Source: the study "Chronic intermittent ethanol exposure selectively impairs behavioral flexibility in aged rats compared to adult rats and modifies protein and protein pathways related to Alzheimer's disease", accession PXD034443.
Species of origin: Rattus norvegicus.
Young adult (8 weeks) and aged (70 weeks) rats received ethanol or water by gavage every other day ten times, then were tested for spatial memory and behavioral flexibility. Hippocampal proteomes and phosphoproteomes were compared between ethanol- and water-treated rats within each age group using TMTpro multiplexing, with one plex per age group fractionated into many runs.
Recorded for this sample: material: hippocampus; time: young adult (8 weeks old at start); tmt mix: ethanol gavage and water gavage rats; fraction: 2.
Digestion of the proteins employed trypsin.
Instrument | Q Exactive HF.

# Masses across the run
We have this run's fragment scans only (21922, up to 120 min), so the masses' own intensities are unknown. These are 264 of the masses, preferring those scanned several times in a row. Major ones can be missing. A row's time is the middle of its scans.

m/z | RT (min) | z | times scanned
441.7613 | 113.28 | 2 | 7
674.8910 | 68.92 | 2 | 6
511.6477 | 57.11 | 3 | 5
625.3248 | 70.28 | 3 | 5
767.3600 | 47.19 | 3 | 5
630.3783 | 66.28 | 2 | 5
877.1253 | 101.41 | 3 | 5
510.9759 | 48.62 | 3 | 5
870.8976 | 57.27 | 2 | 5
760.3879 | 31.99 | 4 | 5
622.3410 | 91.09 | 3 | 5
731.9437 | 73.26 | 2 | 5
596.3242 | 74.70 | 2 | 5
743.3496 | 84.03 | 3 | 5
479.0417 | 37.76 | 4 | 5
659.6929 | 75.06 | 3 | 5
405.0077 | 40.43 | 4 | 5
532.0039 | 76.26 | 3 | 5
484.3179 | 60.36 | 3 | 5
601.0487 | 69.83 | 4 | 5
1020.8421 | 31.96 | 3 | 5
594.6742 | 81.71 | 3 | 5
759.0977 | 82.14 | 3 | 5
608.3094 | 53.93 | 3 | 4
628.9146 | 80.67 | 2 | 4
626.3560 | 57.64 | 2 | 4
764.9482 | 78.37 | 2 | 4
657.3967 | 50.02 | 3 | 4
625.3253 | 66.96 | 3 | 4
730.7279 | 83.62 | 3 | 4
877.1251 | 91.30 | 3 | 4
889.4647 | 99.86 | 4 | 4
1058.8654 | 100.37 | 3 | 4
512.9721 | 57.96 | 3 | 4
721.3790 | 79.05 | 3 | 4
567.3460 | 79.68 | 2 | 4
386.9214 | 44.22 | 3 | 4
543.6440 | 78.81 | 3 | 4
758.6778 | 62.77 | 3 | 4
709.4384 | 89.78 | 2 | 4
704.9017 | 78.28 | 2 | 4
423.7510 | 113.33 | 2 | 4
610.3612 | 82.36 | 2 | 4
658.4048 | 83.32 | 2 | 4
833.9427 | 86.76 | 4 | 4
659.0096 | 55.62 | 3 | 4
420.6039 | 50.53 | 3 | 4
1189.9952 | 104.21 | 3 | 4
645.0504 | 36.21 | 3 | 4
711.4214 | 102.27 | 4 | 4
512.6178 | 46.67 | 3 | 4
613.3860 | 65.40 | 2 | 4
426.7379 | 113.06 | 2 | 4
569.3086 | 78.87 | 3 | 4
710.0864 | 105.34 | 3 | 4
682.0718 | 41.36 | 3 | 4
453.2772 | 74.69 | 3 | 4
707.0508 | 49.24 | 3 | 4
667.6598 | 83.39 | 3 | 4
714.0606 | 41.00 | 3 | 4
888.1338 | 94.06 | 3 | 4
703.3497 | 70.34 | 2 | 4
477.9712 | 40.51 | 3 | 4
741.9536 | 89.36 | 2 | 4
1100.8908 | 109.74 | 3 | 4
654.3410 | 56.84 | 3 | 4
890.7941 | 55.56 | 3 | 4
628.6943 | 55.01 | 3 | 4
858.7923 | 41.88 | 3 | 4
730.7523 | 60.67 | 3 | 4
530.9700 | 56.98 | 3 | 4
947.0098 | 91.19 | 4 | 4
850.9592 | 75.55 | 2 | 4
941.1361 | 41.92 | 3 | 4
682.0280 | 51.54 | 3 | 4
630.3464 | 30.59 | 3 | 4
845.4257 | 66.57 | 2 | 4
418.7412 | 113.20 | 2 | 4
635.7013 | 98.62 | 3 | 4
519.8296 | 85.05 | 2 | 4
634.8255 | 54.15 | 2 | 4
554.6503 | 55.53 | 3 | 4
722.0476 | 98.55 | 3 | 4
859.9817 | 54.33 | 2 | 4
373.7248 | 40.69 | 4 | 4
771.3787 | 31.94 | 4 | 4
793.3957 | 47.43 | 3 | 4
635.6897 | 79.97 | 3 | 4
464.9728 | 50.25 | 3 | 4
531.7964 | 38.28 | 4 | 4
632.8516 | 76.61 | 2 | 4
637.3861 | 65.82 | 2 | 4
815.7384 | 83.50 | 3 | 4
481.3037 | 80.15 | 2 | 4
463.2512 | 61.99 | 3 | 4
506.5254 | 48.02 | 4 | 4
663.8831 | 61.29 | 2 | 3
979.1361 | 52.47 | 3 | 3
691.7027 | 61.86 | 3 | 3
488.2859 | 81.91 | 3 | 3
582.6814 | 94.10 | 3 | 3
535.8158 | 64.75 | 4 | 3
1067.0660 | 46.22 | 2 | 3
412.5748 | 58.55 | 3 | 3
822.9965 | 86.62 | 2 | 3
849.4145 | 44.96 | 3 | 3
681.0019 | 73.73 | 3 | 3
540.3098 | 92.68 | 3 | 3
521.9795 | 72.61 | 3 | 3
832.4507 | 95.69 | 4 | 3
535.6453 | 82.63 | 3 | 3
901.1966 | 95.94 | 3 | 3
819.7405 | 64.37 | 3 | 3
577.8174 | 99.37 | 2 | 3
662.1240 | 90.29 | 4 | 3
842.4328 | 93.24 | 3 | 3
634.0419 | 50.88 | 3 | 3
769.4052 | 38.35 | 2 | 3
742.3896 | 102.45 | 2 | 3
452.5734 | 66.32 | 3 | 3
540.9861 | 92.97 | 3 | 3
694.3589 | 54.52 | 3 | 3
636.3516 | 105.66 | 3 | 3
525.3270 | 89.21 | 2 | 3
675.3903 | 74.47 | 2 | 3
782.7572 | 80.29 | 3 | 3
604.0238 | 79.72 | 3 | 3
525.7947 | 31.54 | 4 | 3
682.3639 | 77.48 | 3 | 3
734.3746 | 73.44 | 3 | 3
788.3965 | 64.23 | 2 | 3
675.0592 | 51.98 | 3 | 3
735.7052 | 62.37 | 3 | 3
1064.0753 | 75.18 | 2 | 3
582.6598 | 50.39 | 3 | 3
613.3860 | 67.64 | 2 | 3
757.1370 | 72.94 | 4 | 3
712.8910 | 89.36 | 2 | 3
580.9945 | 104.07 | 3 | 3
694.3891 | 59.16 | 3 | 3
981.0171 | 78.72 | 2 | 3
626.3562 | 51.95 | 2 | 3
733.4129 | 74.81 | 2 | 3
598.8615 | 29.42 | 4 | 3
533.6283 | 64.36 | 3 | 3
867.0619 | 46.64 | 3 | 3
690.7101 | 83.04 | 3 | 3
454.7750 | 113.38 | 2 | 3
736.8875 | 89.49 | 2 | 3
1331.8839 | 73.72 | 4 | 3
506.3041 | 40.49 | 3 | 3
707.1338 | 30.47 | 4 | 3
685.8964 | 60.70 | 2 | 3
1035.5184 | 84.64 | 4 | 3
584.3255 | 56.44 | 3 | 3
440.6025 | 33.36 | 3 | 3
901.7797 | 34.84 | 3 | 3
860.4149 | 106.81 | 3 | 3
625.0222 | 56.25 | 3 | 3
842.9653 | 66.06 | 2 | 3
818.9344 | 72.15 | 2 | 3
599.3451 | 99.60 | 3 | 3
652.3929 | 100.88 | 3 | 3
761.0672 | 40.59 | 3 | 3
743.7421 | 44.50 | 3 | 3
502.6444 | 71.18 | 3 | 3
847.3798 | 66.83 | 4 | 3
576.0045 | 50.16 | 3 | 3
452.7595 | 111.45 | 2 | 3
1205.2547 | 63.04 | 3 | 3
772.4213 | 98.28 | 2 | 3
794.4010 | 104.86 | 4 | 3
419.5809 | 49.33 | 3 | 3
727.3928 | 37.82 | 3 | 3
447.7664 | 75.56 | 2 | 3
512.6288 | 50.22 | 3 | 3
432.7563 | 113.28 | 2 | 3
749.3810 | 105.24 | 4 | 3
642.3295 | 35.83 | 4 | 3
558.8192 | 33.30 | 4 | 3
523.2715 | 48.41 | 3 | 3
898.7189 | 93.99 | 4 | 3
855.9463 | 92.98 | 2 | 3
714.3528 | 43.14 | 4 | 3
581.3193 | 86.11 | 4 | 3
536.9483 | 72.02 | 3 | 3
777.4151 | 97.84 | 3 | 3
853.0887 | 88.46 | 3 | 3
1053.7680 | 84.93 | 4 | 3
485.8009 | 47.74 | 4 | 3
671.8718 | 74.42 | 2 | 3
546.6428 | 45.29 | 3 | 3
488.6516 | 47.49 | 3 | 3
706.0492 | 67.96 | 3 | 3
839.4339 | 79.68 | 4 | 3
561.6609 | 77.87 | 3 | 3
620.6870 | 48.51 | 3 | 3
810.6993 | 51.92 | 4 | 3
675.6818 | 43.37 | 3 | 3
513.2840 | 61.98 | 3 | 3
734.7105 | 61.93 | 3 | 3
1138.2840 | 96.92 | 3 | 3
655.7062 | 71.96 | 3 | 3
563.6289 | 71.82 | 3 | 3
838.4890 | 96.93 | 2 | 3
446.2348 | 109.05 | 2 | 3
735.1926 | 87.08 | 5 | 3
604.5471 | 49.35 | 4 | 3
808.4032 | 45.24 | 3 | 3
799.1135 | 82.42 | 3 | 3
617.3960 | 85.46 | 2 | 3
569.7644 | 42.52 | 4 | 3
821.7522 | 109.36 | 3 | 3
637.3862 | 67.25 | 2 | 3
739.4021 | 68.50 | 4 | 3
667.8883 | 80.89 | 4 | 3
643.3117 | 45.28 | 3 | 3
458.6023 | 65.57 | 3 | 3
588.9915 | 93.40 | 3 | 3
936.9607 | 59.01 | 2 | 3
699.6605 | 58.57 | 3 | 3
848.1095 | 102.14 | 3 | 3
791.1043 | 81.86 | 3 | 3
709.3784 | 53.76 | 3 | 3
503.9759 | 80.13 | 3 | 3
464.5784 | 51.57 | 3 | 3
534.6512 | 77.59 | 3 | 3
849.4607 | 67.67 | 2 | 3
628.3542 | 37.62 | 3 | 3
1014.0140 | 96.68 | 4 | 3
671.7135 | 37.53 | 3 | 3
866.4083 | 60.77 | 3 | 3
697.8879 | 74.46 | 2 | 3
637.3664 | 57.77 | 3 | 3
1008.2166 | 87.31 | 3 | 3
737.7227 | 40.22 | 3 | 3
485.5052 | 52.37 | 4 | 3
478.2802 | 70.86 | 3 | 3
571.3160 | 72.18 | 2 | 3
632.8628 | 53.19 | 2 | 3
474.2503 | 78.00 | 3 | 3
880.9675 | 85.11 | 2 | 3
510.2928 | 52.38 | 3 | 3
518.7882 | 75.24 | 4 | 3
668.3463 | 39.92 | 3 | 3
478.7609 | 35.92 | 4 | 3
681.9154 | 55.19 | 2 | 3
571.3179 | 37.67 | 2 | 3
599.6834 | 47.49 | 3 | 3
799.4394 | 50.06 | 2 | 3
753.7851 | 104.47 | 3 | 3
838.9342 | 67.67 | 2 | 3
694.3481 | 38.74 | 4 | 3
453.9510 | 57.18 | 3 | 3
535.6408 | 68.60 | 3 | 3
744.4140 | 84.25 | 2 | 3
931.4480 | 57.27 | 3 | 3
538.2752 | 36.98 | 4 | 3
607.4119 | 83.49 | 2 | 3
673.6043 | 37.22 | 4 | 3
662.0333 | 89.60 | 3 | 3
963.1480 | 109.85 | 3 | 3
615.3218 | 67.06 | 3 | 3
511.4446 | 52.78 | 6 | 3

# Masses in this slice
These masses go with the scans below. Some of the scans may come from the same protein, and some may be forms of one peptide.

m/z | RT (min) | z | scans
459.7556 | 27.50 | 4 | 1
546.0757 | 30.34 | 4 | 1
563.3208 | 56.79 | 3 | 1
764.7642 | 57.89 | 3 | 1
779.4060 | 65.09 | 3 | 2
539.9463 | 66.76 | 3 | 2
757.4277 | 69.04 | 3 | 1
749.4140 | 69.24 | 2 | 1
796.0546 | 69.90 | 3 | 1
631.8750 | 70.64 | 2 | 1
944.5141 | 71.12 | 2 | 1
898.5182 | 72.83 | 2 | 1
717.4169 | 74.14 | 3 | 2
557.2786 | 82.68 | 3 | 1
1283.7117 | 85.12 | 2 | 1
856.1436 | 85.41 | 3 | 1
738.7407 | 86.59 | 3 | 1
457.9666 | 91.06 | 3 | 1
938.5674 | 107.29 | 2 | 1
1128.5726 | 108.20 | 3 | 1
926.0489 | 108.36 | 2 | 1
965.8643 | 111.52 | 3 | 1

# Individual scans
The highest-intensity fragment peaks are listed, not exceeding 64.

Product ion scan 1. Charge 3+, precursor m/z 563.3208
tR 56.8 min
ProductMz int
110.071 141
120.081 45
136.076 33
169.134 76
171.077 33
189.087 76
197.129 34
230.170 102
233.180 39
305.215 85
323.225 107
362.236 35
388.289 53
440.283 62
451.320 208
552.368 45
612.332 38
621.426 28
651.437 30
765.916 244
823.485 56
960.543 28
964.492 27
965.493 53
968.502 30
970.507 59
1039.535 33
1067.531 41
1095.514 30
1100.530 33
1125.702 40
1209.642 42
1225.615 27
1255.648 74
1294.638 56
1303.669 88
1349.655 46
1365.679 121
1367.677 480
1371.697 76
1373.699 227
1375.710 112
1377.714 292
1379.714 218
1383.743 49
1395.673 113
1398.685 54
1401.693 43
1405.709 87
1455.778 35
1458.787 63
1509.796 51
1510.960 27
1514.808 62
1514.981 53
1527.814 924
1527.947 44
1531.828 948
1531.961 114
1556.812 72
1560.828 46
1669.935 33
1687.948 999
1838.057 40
Interpreted peaks: no ion series assigned
Peptide candidates: unknown

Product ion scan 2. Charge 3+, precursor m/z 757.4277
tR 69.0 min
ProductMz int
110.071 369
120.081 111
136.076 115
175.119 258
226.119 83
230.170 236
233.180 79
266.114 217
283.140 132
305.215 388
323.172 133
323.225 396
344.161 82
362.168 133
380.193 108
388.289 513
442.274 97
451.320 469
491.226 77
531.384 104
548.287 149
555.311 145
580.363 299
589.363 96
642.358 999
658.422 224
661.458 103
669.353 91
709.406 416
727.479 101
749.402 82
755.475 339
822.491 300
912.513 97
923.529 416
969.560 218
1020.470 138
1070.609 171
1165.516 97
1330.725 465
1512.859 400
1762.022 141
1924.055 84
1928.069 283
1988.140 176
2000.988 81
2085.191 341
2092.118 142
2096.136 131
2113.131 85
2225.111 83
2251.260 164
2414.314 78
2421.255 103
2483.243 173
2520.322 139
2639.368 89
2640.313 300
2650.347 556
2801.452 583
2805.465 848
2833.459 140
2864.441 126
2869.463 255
Interpreted peaks: 451.320 = y1, 580.363 = y2, 709.406 = y3, 822.491 = y4, 969.560 = y5, 1070.609 = y6, 1330.725 = y8, 1988.140 = y11, 2085.191 = y12, 283.140 = b3, 380.193 = b4, 266.114 = b3-17, 491.226 = b5-17, 923.529 = b6-17, 642.358 = b9-18(2+), 323.172 = int(PPQ), 658.422 = int(PQK[+304.2071]), 755.475 = int(PPQK[+304.2071]), 120.081 = imm. F, 136.076 = imm. Y, 305.215 = intact tag
Peptide candidates: {"QGPPQK[+304.2071]PYTFLEEK[+304.2071]": "near certain, 99%"}

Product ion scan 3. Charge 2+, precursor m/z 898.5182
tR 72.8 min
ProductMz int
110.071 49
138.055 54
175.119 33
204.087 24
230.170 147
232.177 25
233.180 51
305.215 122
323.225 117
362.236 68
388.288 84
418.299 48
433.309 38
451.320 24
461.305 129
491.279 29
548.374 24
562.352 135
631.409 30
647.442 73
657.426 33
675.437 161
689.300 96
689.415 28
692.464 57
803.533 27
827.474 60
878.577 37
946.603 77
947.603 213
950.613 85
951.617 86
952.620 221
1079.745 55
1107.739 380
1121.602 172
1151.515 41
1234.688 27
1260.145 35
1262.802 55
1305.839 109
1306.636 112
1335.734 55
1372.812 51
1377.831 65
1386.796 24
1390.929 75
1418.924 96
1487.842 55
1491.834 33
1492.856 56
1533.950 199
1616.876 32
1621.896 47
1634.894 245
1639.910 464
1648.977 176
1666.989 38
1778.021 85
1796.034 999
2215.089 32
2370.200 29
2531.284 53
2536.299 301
Interpreted peaks: 689.300 = y6, 1121.602 = y7, 1234.688 = y8, 1335.734 = y9, 362.236 = b1, 461.305 = b2, 562.352 = b3, 675.437 = b4, 1107.739 = b5, 1305.839 = b7, 1418.924 = b8, 1533.950 = b9, 1648.977 = b10, 657.426 = b4-18, 433.309 = a2, 647.442 = a4, 1079.745 = a5, 1390.929 = a8, 1796.034 = p, 631.409 = int(K[+304.2071]PT), 305.215 = intact tag
Peptide candidates: {"[+304.2071]-GVTIK[+304.2071]PTIDDE": "near certain, 99%"}

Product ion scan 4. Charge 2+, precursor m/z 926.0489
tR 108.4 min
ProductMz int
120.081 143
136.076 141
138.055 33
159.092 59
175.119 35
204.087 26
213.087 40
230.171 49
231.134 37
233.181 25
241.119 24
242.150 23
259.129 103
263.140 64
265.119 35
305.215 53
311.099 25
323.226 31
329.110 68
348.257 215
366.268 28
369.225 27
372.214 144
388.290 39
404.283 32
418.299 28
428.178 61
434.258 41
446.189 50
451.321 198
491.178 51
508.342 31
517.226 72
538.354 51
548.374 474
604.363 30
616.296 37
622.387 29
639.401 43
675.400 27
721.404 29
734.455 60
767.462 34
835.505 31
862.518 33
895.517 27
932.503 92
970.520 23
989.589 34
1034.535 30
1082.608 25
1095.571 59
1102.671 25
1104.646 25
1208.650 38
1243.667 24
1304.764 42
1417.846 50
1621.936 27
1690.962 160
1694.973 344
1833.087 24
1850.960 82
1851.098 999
Interpreted peaks: 175.119 = y1, 862.518 = y7, 1104.646 = y9, 1304.764 = y11, 1417.846 = y12, 434.258 = b1, 989.589 = b6, 1102.671 = b7, 1851.098 = p, 120.081 = imm. F, 305.215 = intact tag
Peptide candidates: {"[+304.2071]-ELSILELLNTVFR": "very likely, 90%"}

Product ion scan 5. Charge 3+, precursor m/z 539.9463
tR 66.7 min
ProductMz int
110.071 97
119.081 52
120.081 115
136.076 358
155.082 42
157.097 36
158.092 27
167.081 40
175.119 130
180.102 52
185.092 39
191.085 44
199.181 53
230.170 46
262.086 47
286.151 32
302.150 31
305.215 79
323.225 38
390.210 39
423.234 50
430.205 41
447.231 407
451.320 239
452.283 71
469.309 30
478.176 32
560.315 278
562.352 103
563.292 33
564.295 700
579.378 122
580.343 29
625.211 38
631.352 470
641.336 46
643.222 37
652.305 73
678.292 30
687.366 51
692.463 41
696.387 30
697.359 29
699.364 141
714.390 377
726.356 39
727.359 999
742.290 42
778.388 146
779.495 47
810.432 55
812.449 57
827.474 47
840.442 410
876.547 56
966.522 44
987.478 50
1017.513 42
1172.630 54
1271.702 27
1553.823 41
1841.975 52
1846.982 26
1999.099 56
Interpreted peaks: 175.119 = y1, 390.210 = y3, 447.231 = y4, 560.315 = y5, 631.352 = y6, 778.388 = y7, 564.295 = b3, 727.359 = b4, 840.442 = b5, 987.478 = b6, 158.092 = y1-17, 286.151 = y2-17, 430.205 = y4-17, 714.390 = y7-64, 827.474 = y8-64, 699.364 = a4, 812.449 = a5, 136.076 = imm. Y, 305.215 = intact tag
Peptide candidates: {"[+304.2071]-GSDYLM[+15.9949]ALGSQR": "near certain, 99%"}

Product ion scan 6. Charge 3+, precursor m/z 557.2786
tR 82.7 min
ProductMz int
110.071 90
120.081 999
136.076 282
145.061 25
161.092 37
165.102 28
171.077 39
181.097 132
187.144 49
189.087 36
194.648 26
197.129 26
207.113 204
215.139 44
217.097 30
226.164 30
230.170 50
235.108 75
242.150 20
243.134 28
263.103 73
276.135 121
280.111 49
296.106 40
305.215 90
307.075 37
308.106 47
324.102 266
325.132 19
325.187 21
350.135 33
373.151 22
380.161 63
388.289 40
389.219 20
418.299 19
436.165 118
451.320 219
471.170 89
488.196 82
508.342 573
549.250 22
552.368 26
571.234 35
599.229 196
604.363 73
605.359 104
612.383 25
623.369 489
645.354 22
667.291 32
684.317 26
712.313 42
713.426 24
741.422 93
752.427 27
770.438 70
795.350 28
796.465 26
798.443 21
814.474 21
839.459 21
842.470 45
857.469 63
Interpreted peaks: no ion series assigned
Peptide candidates: unidentified

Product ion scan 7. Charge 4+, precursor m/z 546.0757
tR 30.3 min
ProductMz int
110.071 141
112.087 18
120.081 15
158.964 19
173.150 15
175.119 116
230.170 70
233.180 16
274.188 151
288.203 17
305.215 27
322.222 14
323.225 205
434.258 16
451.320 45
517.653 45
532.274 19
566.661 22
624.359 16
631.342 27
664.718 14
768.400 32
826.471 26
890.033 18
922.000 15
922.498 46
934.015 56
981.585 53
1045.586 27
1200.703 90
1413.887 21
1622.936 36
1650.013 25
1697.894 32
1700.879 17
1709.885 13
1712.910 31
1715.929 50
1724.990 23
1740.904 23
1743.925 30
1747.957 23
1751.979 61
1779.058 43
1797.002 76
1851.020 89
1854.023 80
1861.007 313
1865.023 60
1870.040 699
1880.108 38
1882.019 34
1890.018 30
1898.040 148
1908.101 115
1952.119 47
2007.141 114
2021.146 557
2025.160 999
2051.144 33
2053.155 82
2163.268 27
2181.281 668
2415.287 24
Interpreted peaks: 175.119 = y1, 274.188 = y2, 532.274 = y4, 631.342 = y5, 768.400 = y6, 1200.703 = y7, 434.258 = b1, 981.585 = b3, 1413.887 = b4, 517.653 = b5(3+), 1650.013 = b6, 1779.058 = b7, 890.033 = b7(2+), 1908.101 = b8, 1880.108 = a8, 2181.281 = p, 110.071 = imm. H, 112.087 = imm. R-17, 305.215 = intact tag
Peptide candidates: {"[+304.2071]-EK[+304.2071]DK[+304.2071]HVEEVR": "near certain, 99%"}

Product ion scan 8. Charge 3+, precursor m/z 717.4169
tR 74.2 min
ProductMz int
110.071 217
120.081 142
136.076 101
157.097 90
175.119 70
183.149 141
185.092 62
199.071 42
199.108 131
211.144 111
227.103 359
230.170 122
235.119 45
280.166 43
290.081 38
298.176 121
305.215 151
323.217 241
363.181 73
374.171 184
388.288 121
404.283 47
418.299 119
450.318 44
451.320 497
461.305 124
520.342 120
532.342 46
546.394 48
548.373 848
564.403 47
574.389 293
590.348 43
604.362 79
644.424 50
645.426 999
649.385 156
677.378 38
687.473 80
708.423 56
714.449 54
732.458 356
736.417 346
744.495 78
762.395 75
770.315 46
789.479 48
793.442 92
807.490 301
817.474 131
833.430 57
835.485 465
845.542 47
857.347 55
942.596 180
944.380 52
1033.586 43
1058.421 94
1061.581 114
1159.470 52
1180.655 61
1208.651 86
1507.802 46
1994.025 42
Interpreted peaks: 451.320 = y1, 548.373 = y2, 645.426 = y3, 323.217 = y3(2+), 732.458 = y4, 845.542 = y5, 942.596 = y6, 520.342 = b2, 649.385 = b3, 736.417 = b4, 835.485 = b5, 1061.581 = b7, 1208.651 = b8, 714.449 = y4-18, 817.474 = b5-18, 708.423 = a4, 807.490 = a5, 1033.586 = a7, 1180.655 = a8, 157.097 = int(SP-28), 183.149 = int(PL-28), 185.092 = int(SP), 199.108 = int(PE-28), 211.144 = int(PL), 227.103 = int(PE), 280.166 = int(PLS-18), 298.176 = int(PLS), 374.171 = int(PEF), 120.081 = imm. F, 305.215 = intact tag
Peptide candidates: {"SK[+304.2071]ESVPEFPLSPPK[+304.2071]": "near certain, 99%"}

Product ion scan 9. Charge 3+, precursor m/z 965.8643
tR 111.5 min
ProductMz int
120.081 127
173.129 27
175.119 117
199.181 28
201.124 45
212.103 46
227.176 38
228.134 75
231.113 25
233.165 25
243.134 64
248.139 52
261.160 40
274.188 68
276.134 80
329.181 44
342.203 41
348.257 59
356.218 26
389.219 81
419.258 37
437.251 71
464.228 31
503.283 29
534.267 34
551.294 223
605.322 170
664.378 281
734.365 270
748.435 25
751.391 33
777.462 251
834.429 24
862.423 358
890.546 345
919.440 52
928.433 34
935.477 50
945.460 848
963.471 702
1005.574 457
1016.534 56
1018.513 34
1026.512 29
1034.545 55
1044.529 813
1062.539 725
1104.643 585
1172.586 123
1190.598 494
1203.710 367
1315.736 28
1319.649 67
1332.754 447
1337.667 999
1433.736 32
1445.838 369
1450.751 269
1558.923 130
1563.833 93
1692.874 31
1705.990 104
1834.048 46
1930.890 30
Interpreted peaks: 175.119 = y1, 274.188 = y2, 437.251 = y3, 551.294 = y4, 664.378 = y5, 777.462 = y6, 890.546 = y7, 1005.574 = y8, 1104.643 = y9, 1203.710 = y10, 1332.754 = y11, 1445.838 = y12, 1558.923 = y13, 1705.990 = y14, 1834.048 = y15, 419.258 = b1, 605.322 = b3, 734.365 = b4, 862.423 = b5, 963.471 = b6, 1062.539 = b7, 1190.598 = b8, 1337.667 = b9, 1450.751 = b10, 1563.833 = b11, 1692.874 = b12, 534.267 = y4-17, 1315.736 = y11-17, 945.460 = b6-18, 1044.529 = b7-18, 1172.586 = b8-18, 1319.649 = b9-18, 1433.736 = b10-17, 834.429 = a5, 935.477 = a6, 1034.545 = a7, 173.129 = int(TV-28), 199.181 = int(LL-28), 201.124 = int(TV), 227.176 = int(LL), 228.134 = int(VQ), 233.165 = int(FL-28), 243.134 = int(LE), 248.139 = int(QF-28), 261.160 = int(FL), 276.134 = int(QF), 329.181 = int(QTV), 342.203 = int(LEV), 356.218 = int(LLE), 389.219 = int(QFL), 503.283 = int(FLLE), 120.081 = imm. F
Peptide candidates: {"[+304.2071]-NGEEQTVQFLLEVVDILLNYVR": "near certain, 99%"}

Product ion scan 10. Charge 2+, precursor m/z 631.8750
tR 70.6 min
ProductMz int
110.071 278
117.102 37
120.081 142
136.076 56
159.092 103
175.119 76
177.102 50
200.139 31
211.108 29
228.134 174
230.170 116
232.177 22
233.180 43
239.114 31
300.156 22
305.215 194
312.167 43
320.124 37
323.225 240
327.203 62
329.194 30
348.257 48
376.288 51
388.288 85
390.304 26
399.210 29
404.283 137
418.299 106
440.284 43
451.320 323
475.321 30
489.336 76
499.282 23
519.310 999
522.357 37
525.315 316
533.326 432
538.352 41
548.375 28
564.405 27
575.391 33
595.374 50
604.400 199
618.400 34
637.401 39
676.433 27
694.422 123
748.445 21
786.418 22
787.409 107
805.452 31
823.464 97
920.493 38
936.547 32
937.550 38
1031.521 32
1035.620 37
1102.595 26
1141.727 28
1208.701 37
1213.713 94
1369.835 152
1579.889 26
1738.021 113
Interpreted peaks: 451.320 = y1, 637.401 = y2, 694.422 = y3, 823.464 = y4, 936.547 = y5, 1035.620 = y6, 228.134 = b2, 327.203 = b3, 440.284 = b4, 805.452 = y4-18, 211.108 = b2-17, 200.139 = a2, 159.092 = imm. W, 305.215 = intact tag, 937.550 = y5 13C
Peptide candidates: {"VQVLEGWK[+304.2071]": "near certain, 99%"}

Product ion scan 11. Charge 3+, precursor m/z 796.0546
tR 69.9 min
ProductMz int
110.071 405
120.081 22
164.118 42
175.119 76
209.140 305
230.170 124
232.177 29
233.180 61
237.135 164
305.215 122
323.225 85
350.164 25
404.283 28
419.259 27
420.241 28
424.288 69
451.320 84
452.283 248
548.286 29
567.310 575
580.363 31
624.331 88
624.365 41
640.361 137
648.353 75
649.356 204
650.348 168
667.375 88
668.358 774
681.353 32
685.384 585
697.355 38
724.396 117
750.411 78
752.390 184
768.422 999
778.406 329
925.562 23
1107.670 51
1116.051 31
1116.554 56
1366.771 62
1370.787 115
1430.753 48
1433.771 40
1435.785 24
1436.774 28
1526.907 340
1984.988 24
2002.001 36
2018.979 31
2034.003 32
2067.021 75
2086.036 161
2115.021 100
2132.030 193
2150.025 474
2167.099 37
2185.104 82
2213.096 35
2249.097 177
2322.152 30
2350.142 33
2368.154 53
Interpreted peaks: no ion series assigned
Peptide candidates: unknown

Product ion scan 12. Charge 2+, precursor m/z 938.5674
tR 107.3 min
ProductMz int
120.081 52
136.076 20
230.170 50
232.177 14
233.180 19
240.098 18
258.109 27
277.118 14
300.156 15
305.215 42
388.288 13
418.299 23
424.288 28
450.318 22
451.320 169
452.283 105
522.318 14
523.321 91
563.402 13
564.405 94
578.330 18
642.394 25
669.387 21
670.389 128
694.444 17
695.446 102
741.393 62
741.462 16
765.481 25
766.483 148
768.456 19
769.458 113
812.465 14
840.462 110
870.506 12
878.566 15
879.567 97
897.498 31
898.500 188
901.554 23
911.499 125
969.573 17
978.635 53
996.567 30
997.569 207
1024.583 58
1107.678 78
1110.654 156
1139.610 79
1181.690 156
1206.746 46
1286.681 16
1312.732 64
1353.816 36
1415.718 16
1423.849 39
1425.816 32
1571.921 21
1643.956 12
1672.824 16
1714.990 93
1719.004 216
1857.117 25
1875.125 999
Interpreted peaks: 451.320 = y1, 564.405 = y2, 695.446 = y3, 766.483 = y4, 879.567 = y5, 978.635 = y6, 1107.678 = y7, 1206.746 = y8, 1353.816 = y9, 452.283 = b1, 523.321 = b2, 670.389 = b3, 769.458 = b4, 898.500 = b5, 997.569 = b6, 1110.654 = b7, 1181.690 = b8, 1312.732 = b9, 1425.816 = b10, 424.288 = a1, 642.394 = a3, 741.462 = a4, 870.506 = a5, 969.573 = a6, 120.081 = imm. F, 305.215 = intact tag
Peptide candidates: {"[+304.2071]-FAFVEVIAMIK[+304.2071]": "near certain, 99%"}

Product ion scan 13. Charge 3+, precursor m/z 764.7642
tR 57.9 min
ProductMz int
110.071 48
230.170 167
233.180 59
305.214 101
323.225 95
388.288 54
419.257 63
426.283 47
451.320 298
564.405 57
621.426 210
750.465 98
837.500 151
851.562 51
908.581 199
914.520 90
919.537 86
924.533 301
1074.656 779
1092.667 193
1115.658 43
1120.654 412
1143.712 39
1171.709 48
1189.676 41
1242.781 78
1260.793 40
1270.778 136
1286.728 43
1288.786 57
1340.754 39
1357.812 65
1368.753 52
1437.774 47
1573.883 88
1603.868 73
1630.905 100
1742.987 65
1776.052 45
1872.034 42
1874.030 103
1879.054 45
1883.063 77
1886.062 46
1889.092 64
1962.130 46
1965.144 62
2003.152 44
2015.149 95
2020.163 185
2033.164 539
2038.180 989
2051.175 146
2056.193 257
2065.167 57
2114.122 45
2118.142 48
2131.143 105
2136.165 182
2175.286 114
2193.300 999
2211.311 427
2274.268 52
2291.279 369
Interpreted peaks: 451.320 = y1, 564.405 = y2, 621.426 = y3, 750.465 = y4, 837.500 = y5, 924.533 = y6, 1120.654 = y8, 1874.030 = y12, 419.257 = b1, 851.562 = b2, 426.283 = b2(2+), 908.581 = b3, 1368.753 = b7, 1189.676 = y9-98, 1286.728 = y10-98, 1776.052 = y12-98, 1074.656 = b5-98, 1171.709 = b6-98, 1270.778 = b7-98, 1357.812 = b8-98, 1437.774 = b8-18, 1573.883 = b10-98, 1630.905 = b11-98, 1340.754 = a7, 305.214 = intact tag
Peptide candidates: {"[+304.2071]-NK[+304.2071]GPS[+79.9663]PVSSEGIK[+304.2071]": "near certain, 99%"}

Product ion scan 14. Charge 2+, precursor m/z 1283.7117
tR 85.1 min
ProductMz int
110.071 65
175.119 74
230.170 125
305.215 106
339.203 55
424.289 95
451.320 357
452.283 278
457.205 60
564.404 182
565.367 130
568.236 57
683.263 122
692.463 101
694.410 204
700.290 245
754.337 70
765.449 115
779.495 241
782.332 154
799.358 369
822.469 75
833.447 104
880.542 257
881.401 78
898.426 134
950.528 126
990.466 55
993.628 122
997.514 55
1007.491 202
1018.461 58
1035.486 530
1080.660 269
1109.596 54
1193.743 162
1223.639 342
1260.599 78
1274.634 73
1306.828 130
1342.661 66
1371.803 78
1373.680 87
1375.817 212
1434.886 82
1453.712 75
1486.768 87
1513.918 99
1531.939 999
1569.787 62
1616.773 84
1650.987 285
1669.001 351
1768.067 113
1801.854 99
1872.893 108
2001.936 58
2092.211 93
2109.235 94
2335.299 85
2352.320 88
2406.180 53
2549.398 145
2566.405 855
Interpreted peaks: 451.320 = y1, 564.404 = y2, 692.463 = y3, 779.495 = y4, 880.542 = y5, 993.628 = y6, 1080.660 = y7, 1193.743 = y8, 1306.828 = y9, 1434.886 = y10, 1531.939 = y11, 1669.001 = y12, 1768.067 = y13, 2109.235 = y16, 2352.320 = y18, 700.290 = b6, 799.358 = b7, 898.426 = b8, 1035.486 = b9, 1260.599 = b11, 1373.680 = b12, 1486.768 = b13, 1513.918 = y11-18, 1650.987 = y12-18, 2092.211 = y16-17, 2335.299 = y18-17, 568.236 = b5-18, 683.263 = b6-17, 782.332 = b7-17, 881.401 = b8-17, 1018.461 = b9-17, 1007.491 = a9, 2566.405 = p, 339.203 = int(PQL), 452.283 = int(PQLL), 457.205 = int(DQNV), 110.071 = imm. H, 305.215 = intact tag
Peptide candidates: {"VDQDQNVVHPQLLSLTSQLK[+304.2071]": "near certain, 99%"}

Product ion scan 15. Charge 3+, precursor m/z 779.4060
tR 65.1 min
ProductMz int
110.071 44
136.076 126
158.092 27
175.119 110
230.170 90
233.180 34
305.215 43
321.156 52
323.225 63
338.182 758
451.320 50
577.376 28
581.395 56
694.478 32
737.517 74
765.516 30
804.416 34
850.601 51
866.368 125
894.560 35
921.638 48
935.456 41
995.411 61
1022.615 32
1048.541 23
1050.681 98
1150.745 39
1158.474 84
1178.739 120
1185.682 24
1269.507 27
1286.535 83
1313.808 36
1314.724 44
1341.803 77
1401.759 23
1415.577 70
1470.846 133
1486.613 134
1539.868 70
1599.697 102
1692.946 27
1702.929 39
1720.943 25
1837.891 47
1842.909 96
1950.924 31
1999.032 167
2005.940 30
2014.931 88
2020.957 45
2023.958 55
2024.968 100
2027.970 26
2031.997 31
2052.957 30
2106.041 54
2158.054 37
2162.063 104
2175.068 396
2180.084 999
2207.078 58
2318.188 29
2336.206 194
Interpreted peaks: 175.119 = y1, 338.182 = y2, 866.368 = y6, 995.411 = y7, 1158.474 = y8, 1286.535 = y9, 1415.577 = y10, 1486.613 = y11, 1599.697 = y12, 737.517 = b1, 850.601 = b2, 921.638 = b3, 1050.681 = b4, 1178.739 = b5, 1341.803 = b6, 1470.846 = b7, 1720.943 = b9, 1999.032 = b11, 158.092 = y1-17, 321.156 = y2-17, 1269.507 = y9-17, 1539.868 = b8-18, 1702.929 = b9-18, 1150.745 = a5, 1313.808 = a6, 1692.946 = a9, 2336.206 = p, 136.076 = imm. Y, 305.215 = intact tag
Peptide candidates: {"[+304.2071]-K[+304.2071]IAEQYESYYDYR": "near certain, 99%"}

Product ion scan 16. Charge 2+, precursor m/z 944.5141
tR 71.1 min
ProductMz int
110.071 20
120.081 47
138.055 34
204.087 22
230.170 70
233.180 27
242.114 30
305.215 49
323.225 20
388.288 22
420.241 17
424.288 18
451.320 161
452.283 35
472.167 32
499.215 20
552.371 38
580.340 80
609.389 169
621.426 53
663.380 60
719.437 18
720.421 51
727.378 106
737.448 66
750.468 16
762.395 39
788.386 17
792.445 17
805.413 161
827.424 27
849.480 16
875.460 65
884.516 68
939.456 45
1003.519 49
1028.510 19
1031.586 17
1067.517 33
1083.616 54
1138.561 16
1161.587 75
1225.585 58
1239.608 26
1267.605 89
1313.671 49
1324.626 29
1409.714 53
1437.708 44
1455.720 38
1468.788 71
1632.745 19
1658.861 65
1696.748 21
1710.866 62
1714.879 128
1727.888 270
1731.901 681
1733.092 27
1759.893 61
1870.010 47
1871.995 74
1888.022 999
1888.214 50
Interpreted peaks: 451.320 = y1, 621.426 = y3, 750.468 = y4, 1083.616 = y6, 1468.788 = y9, 420.241 = b1, 805.413 = b4, 1138.561 = b6, 1267.605 = b7, 1324.626 = b8, 1437.708 = b9, 788.386 = b4-17, 1239.608 = a7, 1409.714 = a9, 1888.022 = p, 120.081 = imm. F, 305.215 = intact tag
Peptide candidates: {"[+304.2071]-DRNDFWEGIK[+304.2071]": "near certain, 99%"}

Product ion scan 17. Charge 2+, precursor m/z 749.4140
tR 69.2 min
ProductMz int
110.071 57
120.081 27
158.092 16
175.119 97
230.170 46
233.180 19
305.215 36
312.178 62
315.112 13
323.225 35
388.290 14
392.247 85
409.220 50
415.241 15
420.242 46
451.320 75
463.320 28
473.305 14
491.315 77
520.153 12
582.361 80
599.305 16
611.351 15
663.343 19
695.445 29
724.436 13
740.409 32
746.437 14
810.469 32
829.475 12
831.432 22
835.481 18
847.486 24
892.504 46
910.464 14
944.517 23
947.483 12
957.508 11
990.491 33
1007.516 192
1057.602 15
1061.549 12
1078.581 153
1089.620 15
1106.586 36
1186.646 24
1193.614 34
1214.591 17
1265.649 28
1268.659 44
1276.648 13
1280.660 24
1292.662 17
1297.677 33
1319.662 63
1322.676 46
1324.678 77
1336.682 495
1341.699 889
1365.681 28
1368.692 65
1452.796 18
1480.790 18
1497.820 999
Interpreted peaks: 175.119 = y1, 409.220 = y3, 910.464 = y8, 1007.516 = y9, 1106.586 = y10, 392.247 = b1, 491.315 = b2, 746.437 = b5, 847.486 = b6, 1089.620 = b8, 158.092 = y1-17, 990.491 = y9-17, 473.305 = b2-18, 829.475 = b6-18, 463.320 = a2, 740.409 = p-18(2+), 1497.820 = p, 120.081 = imm. F, 305.215 = intact tag
Peptide candidates: {"[+304.2071]-SVPGTTLESFR": "near certain, 99%"}

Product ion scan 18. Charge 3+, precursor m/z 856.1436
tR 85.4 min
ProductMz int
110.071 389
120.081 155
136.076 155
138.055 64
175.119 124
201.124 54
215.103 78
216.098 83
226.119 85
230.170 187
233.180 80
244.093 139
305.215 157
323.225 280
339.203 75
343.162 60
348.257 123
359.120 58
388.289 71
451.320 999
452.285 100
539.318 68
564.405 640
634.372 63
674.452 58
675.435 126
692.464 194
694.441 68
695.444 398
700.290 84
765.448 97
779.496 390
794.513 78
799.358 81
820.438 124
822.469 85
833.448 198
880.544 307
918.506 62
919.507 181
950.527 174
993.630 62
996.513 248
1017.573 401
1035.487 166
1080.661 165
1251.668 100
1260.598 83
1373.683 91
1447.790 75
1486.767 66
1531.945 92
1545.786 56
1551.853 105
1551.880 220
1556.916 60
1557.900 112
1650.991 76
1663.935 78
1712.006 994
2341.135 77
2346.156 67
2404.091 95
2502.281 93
Same neutral mass as scan 14, at another charge and at about the same time. The peaks in common include that scan's y1, y2, y3, y4, y5, y6, y7 and y11.
Interpreted peaks: 451.320 = y1, 564.405 = y2, 692.464 = y3, 779.496 = y4, 880.544 = y5, 993.630 = y6, 1080.661 = y7, 1531.945 = y11, 215.103 = b2, 343.162 = b3, 700.290 = b6, 799.358 = b7, 1035.487 = b9, 1260.598 = b11, 1373.683 = b12, 1486.767 = b13, 674.452 = y3-18, 675.435 = y3-17, 1650.991 = y12-18, 339.203 = int(PQL), 359.120 = int(DQD), 452.285 = int(PQLL), 539.318 = int(PQLLS), 110.071 = imm. H, 305.215 = intact tag
Peptide candidates: {"VDQDQNVVHPQLLSLTSQLK[+304.2071]": "near certain, 99%"}

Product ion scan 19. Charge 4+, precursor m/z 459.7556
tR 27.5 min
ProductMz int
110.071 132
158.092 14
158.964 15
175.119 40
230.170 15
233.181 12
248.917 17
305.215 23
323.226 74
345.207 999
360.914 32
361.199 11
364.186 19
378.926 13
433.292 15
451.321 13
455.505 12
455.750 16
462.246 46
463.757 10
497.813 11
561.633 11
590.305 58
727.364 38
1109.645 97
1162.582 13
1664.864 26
Interpreted peaks: 175.119 = y1, 361.199 = y2, 462.246 = y3, 590.305 = y4, 727.364 = y5, 364.186 = y5(2+), 433.292 = b2(2+), 497.813 = b3(2+), 1109.645 = b4, 158.092 = y1-17, 110.071 = imm. H, 305.215 = intact tag
Peptide candidates: {"[+304.2071]-QK[+304.2071]EDHQTWR": "near certain, 99%"}

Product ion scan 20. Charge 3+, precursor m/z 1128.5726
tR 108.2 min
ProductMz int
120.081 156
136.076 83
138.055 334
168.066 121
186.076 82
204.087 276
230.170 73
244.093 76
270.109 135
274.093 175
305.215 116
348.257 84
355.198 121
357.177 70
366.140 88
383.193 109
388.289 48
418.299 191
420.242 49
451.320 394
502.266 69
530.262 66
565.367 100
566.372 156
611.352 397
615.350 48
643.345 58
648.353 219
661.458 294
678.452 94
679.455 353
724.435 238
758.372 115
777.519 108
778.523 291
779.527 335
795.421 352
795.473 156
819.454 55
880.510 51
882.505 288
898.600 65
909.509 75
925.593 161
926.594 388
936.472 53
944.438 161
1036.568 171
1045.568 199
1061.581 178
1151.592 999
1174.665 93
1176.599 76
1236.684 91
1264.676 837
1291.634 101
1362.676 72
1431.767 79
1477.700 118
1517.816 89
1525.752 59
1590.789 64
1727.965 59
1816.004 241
Interpreted peaks: 451.320 = y1, 611.352 = y2, 724.435 = y3, 795.473 = y4, 882.505 = y5, 1045.568 = y6, 1176.599 = y7, 1291.634 = y8, 1362.676 = y9, 1477.700 = y10, 1590.789 = y11, 420.242 = b1, 648.353 = b3, 795.421 = b4, 1036.568 = b6, 1151.592 = b7, 1264.676 = b8, 1236.684 = a8, 244.093 = int(QD), 270.109 = int(PDG), 357.177 = int(LQD), 383.193 = int(IPDG), 530.262 = int(PDGLF), 643.345 = int(PDGLFL), 120.081 = imm. F, 136.076 = imm. Y, 305.215 = intact tag
Peptide candidates: {"[+304.2071]-DLDFLQDIPDGLFLDADMYSALC[+57.0215]K[+304.2071]": "near certain, 99%"}

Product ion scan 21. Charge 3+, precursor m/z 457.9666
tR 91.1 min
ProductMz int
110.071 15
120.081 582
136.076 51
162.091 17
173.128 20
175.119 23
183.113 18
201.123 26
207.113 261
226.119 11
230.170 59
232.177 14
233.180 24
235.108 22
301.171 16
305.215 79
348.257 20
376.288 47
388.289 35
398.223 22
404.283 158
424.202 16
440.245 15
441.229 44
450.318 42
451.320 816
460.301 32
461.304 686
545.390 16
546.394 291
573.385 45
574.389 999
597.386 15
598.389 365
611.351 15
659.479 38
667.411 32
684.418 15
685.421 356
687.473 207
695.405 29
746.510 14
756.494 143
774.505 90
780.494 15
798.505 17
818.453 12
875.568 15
Interpreted peaks: 451.320 = y1, 598.389 = y2, 685.421 = y3, 798.505 = y4, 404.283 = b1, 461.304 = b2, 574.389 = b3, 687.473 = b4, 774.505 = b5, 667.411 = y3-18, 780.494 = y4-18, 756.494 = b5-18, 376.288 = a1, 546.394 = a3, 659.479 = a4, 746.510 = a5, 173.128 = int(LS-28), 183.113 = int(LS-18), 201.123 = int(LS), 207.113 = int(SF-28), 235.108 = int(SF), 120.081 = imm. F, 305.215 = intact tag
Peptide candidates: {"[+304.2071]-VGLLSFK[+304.2071]": "near certain, 99%"}

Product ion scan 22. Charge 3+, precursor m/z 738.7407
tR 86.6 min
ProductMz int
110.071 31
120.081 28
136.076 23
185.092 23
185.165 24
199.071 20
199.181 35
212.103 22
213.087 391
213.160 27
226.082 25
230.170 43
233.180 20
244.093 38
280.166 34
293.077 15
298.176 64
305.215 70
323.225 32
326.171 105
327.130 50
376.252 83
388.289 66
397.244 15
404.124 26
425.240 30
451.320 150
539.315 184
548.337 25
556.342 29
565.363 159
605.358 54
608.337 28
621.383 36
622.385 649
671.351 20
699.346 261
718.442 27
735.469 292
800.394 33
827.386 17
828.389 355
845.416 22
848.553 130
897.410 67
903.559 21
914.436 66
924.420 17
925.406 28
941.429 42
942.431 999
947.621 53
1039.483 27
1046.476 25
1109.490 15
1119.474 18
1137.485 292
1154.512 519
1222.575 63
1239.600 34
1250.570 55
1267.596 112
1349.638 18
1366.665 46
Interpreted peaks: 451.320 = y1, 565.363 = y2, 622.385 = y3, 735.469 = y4, 848.553 = y5, 947.621 = y6, 376.252 = b1, 539.315 = b2, 699.346 = b3, 828.389 = b4, 942.431 = b5, 1039.483 = b6, 1154.512 = b7, 1267.596 = b8, 1366.665 = b9, 548.337 = y2-17, 605.358 = y3-17, 718.442 = y4-17, 924.420 = b5-18, 925.406 = b5-17, 1137.485 = b7-17, 1250.570 = b8-17, 1349.638 = b9-17, 671.351 = a3, 800.394 = a4, 914.436 = a5, 1239.600 = a8, 185.092 = int(PD-28), 185.165 = int(IV-28), 212.103 = int(NP), 213.087 = int(PD), 213.160 = int(IV), 226.082 = int(EN-18), 244.093 = int(EN), 326.171 = int(PDI), 327.130 = int(NPD), 404.124 = int(C[+57.0215]EN), 425.240 = int(PDIV), 136.076 = imm. Y, 305.215 = intact tag
Peptide candidates: {"[+304.2071]-AYC[+57.0215]ENPDIVLIGNK[+304.2071]": "near certain, 99%"}

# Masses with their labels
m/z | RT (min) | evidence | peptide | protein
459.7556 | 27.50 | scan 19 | [+304.2071]-QK[+304.2071]EDHQTWR | Slc12a5
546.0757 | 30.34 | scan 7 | [+304.2071]-EK[+304.2071]DK[+304.2071]HVEEVR | Stmn1
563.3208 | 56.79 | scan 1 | unlabelled | -
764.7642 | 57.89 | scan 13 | [+304.2071]-NK[+304.2071]GPS[+79.9663]PVSSEGIK[+304.2071] | Slc12a5
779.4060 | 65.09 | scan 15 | [+304.2071]-K[+304.2071]IAEQYESYYDYR | Dock4
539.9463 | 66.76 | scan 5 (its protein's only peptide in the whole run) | [+304.2071]-GSDYLM[+15.9949]ALGSQR | Pdxk (rests on one peptide)
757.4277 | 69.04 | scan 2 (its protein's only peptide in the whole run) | QGPPQK[+304.2071]PYTFLEEK[+304.2071] | Speg (rests on one peptide)
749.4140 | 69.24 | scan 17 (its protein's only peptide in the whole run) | [+304.2071]-SVPGTTLESFR | Arhgef28 (rests on one peptide)
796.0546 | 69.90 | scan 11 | unlabelled | -
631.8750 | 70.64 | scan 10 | VQVLEGWK[+304.2071] | Nqo1
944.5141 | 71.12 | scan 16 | [+304.2071]-DRNDFWEGIK[+304.2071] | Wdr44
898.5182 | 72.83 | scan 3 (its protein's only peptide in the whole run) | [+304.2071]-GVTIK[+304.2071]PTIDDE | Eif2s3y (rests on one peptide)
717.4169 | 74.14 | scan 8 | SK[+304.2071]ESVPEFPLSPPK[+304.2071] | Stmn1
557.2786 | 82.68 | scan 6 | unlabelled | -
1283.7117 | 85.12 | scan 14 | VDQDQNVVHPQLLSLTSQLK[+304.2071] | Slc12a5
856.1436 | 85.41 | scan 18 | VDQDQNVVHPQLLSLTSQLK[+304.2071] | Slc12a5
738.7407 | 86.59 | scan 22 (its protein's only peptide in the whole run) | [+304.2071]-AYC[+57.0215]ENPDIVLIGNK[+304.2071] | Rab27b (rests on one peptide)
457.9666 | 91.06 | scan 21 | [+304.2071]-VGLLSFK[+304.2071] | Wdr44
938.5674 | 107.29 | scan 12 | [+304.2071]-FAFVEVIAMIK[+304.2071] | Cyfip2
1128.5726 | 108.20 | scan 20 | [+304.2071]-DLDFLQDIPDGLFLDADMYSALC[+57.0215]K[+304.2071] | Pip5k1a
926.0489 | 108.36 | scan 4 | [+304.2071]-ELSILELLNTVFR | Mybbp1a
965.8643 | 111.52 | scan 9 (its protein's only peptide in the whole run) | [+304.2071]-NGEEQTVQFLLEVVDILLNYVR | Gad1 (rests on one peptide)

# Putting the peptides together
- Scans 7 and 8: 2 peptides of Stathmin (Stmn1, P13668). These scans cover residues 28-41 and 125-134 of its 149 residues.
- Scans 13, 14, 18 and 19: 3 peptides of Solute carrier family 12 member 5 (Slc12a5, Q63633). These scans cover residues 703-722, 804-812 and 1041-1053 of its 1139 residues.
- Scans 16 and 21: 2 peptides of WD repeat-containing protein 44 (Wdr44, Q9R037). These scans cover residues 21-27 and 823-832 of its 908 residues.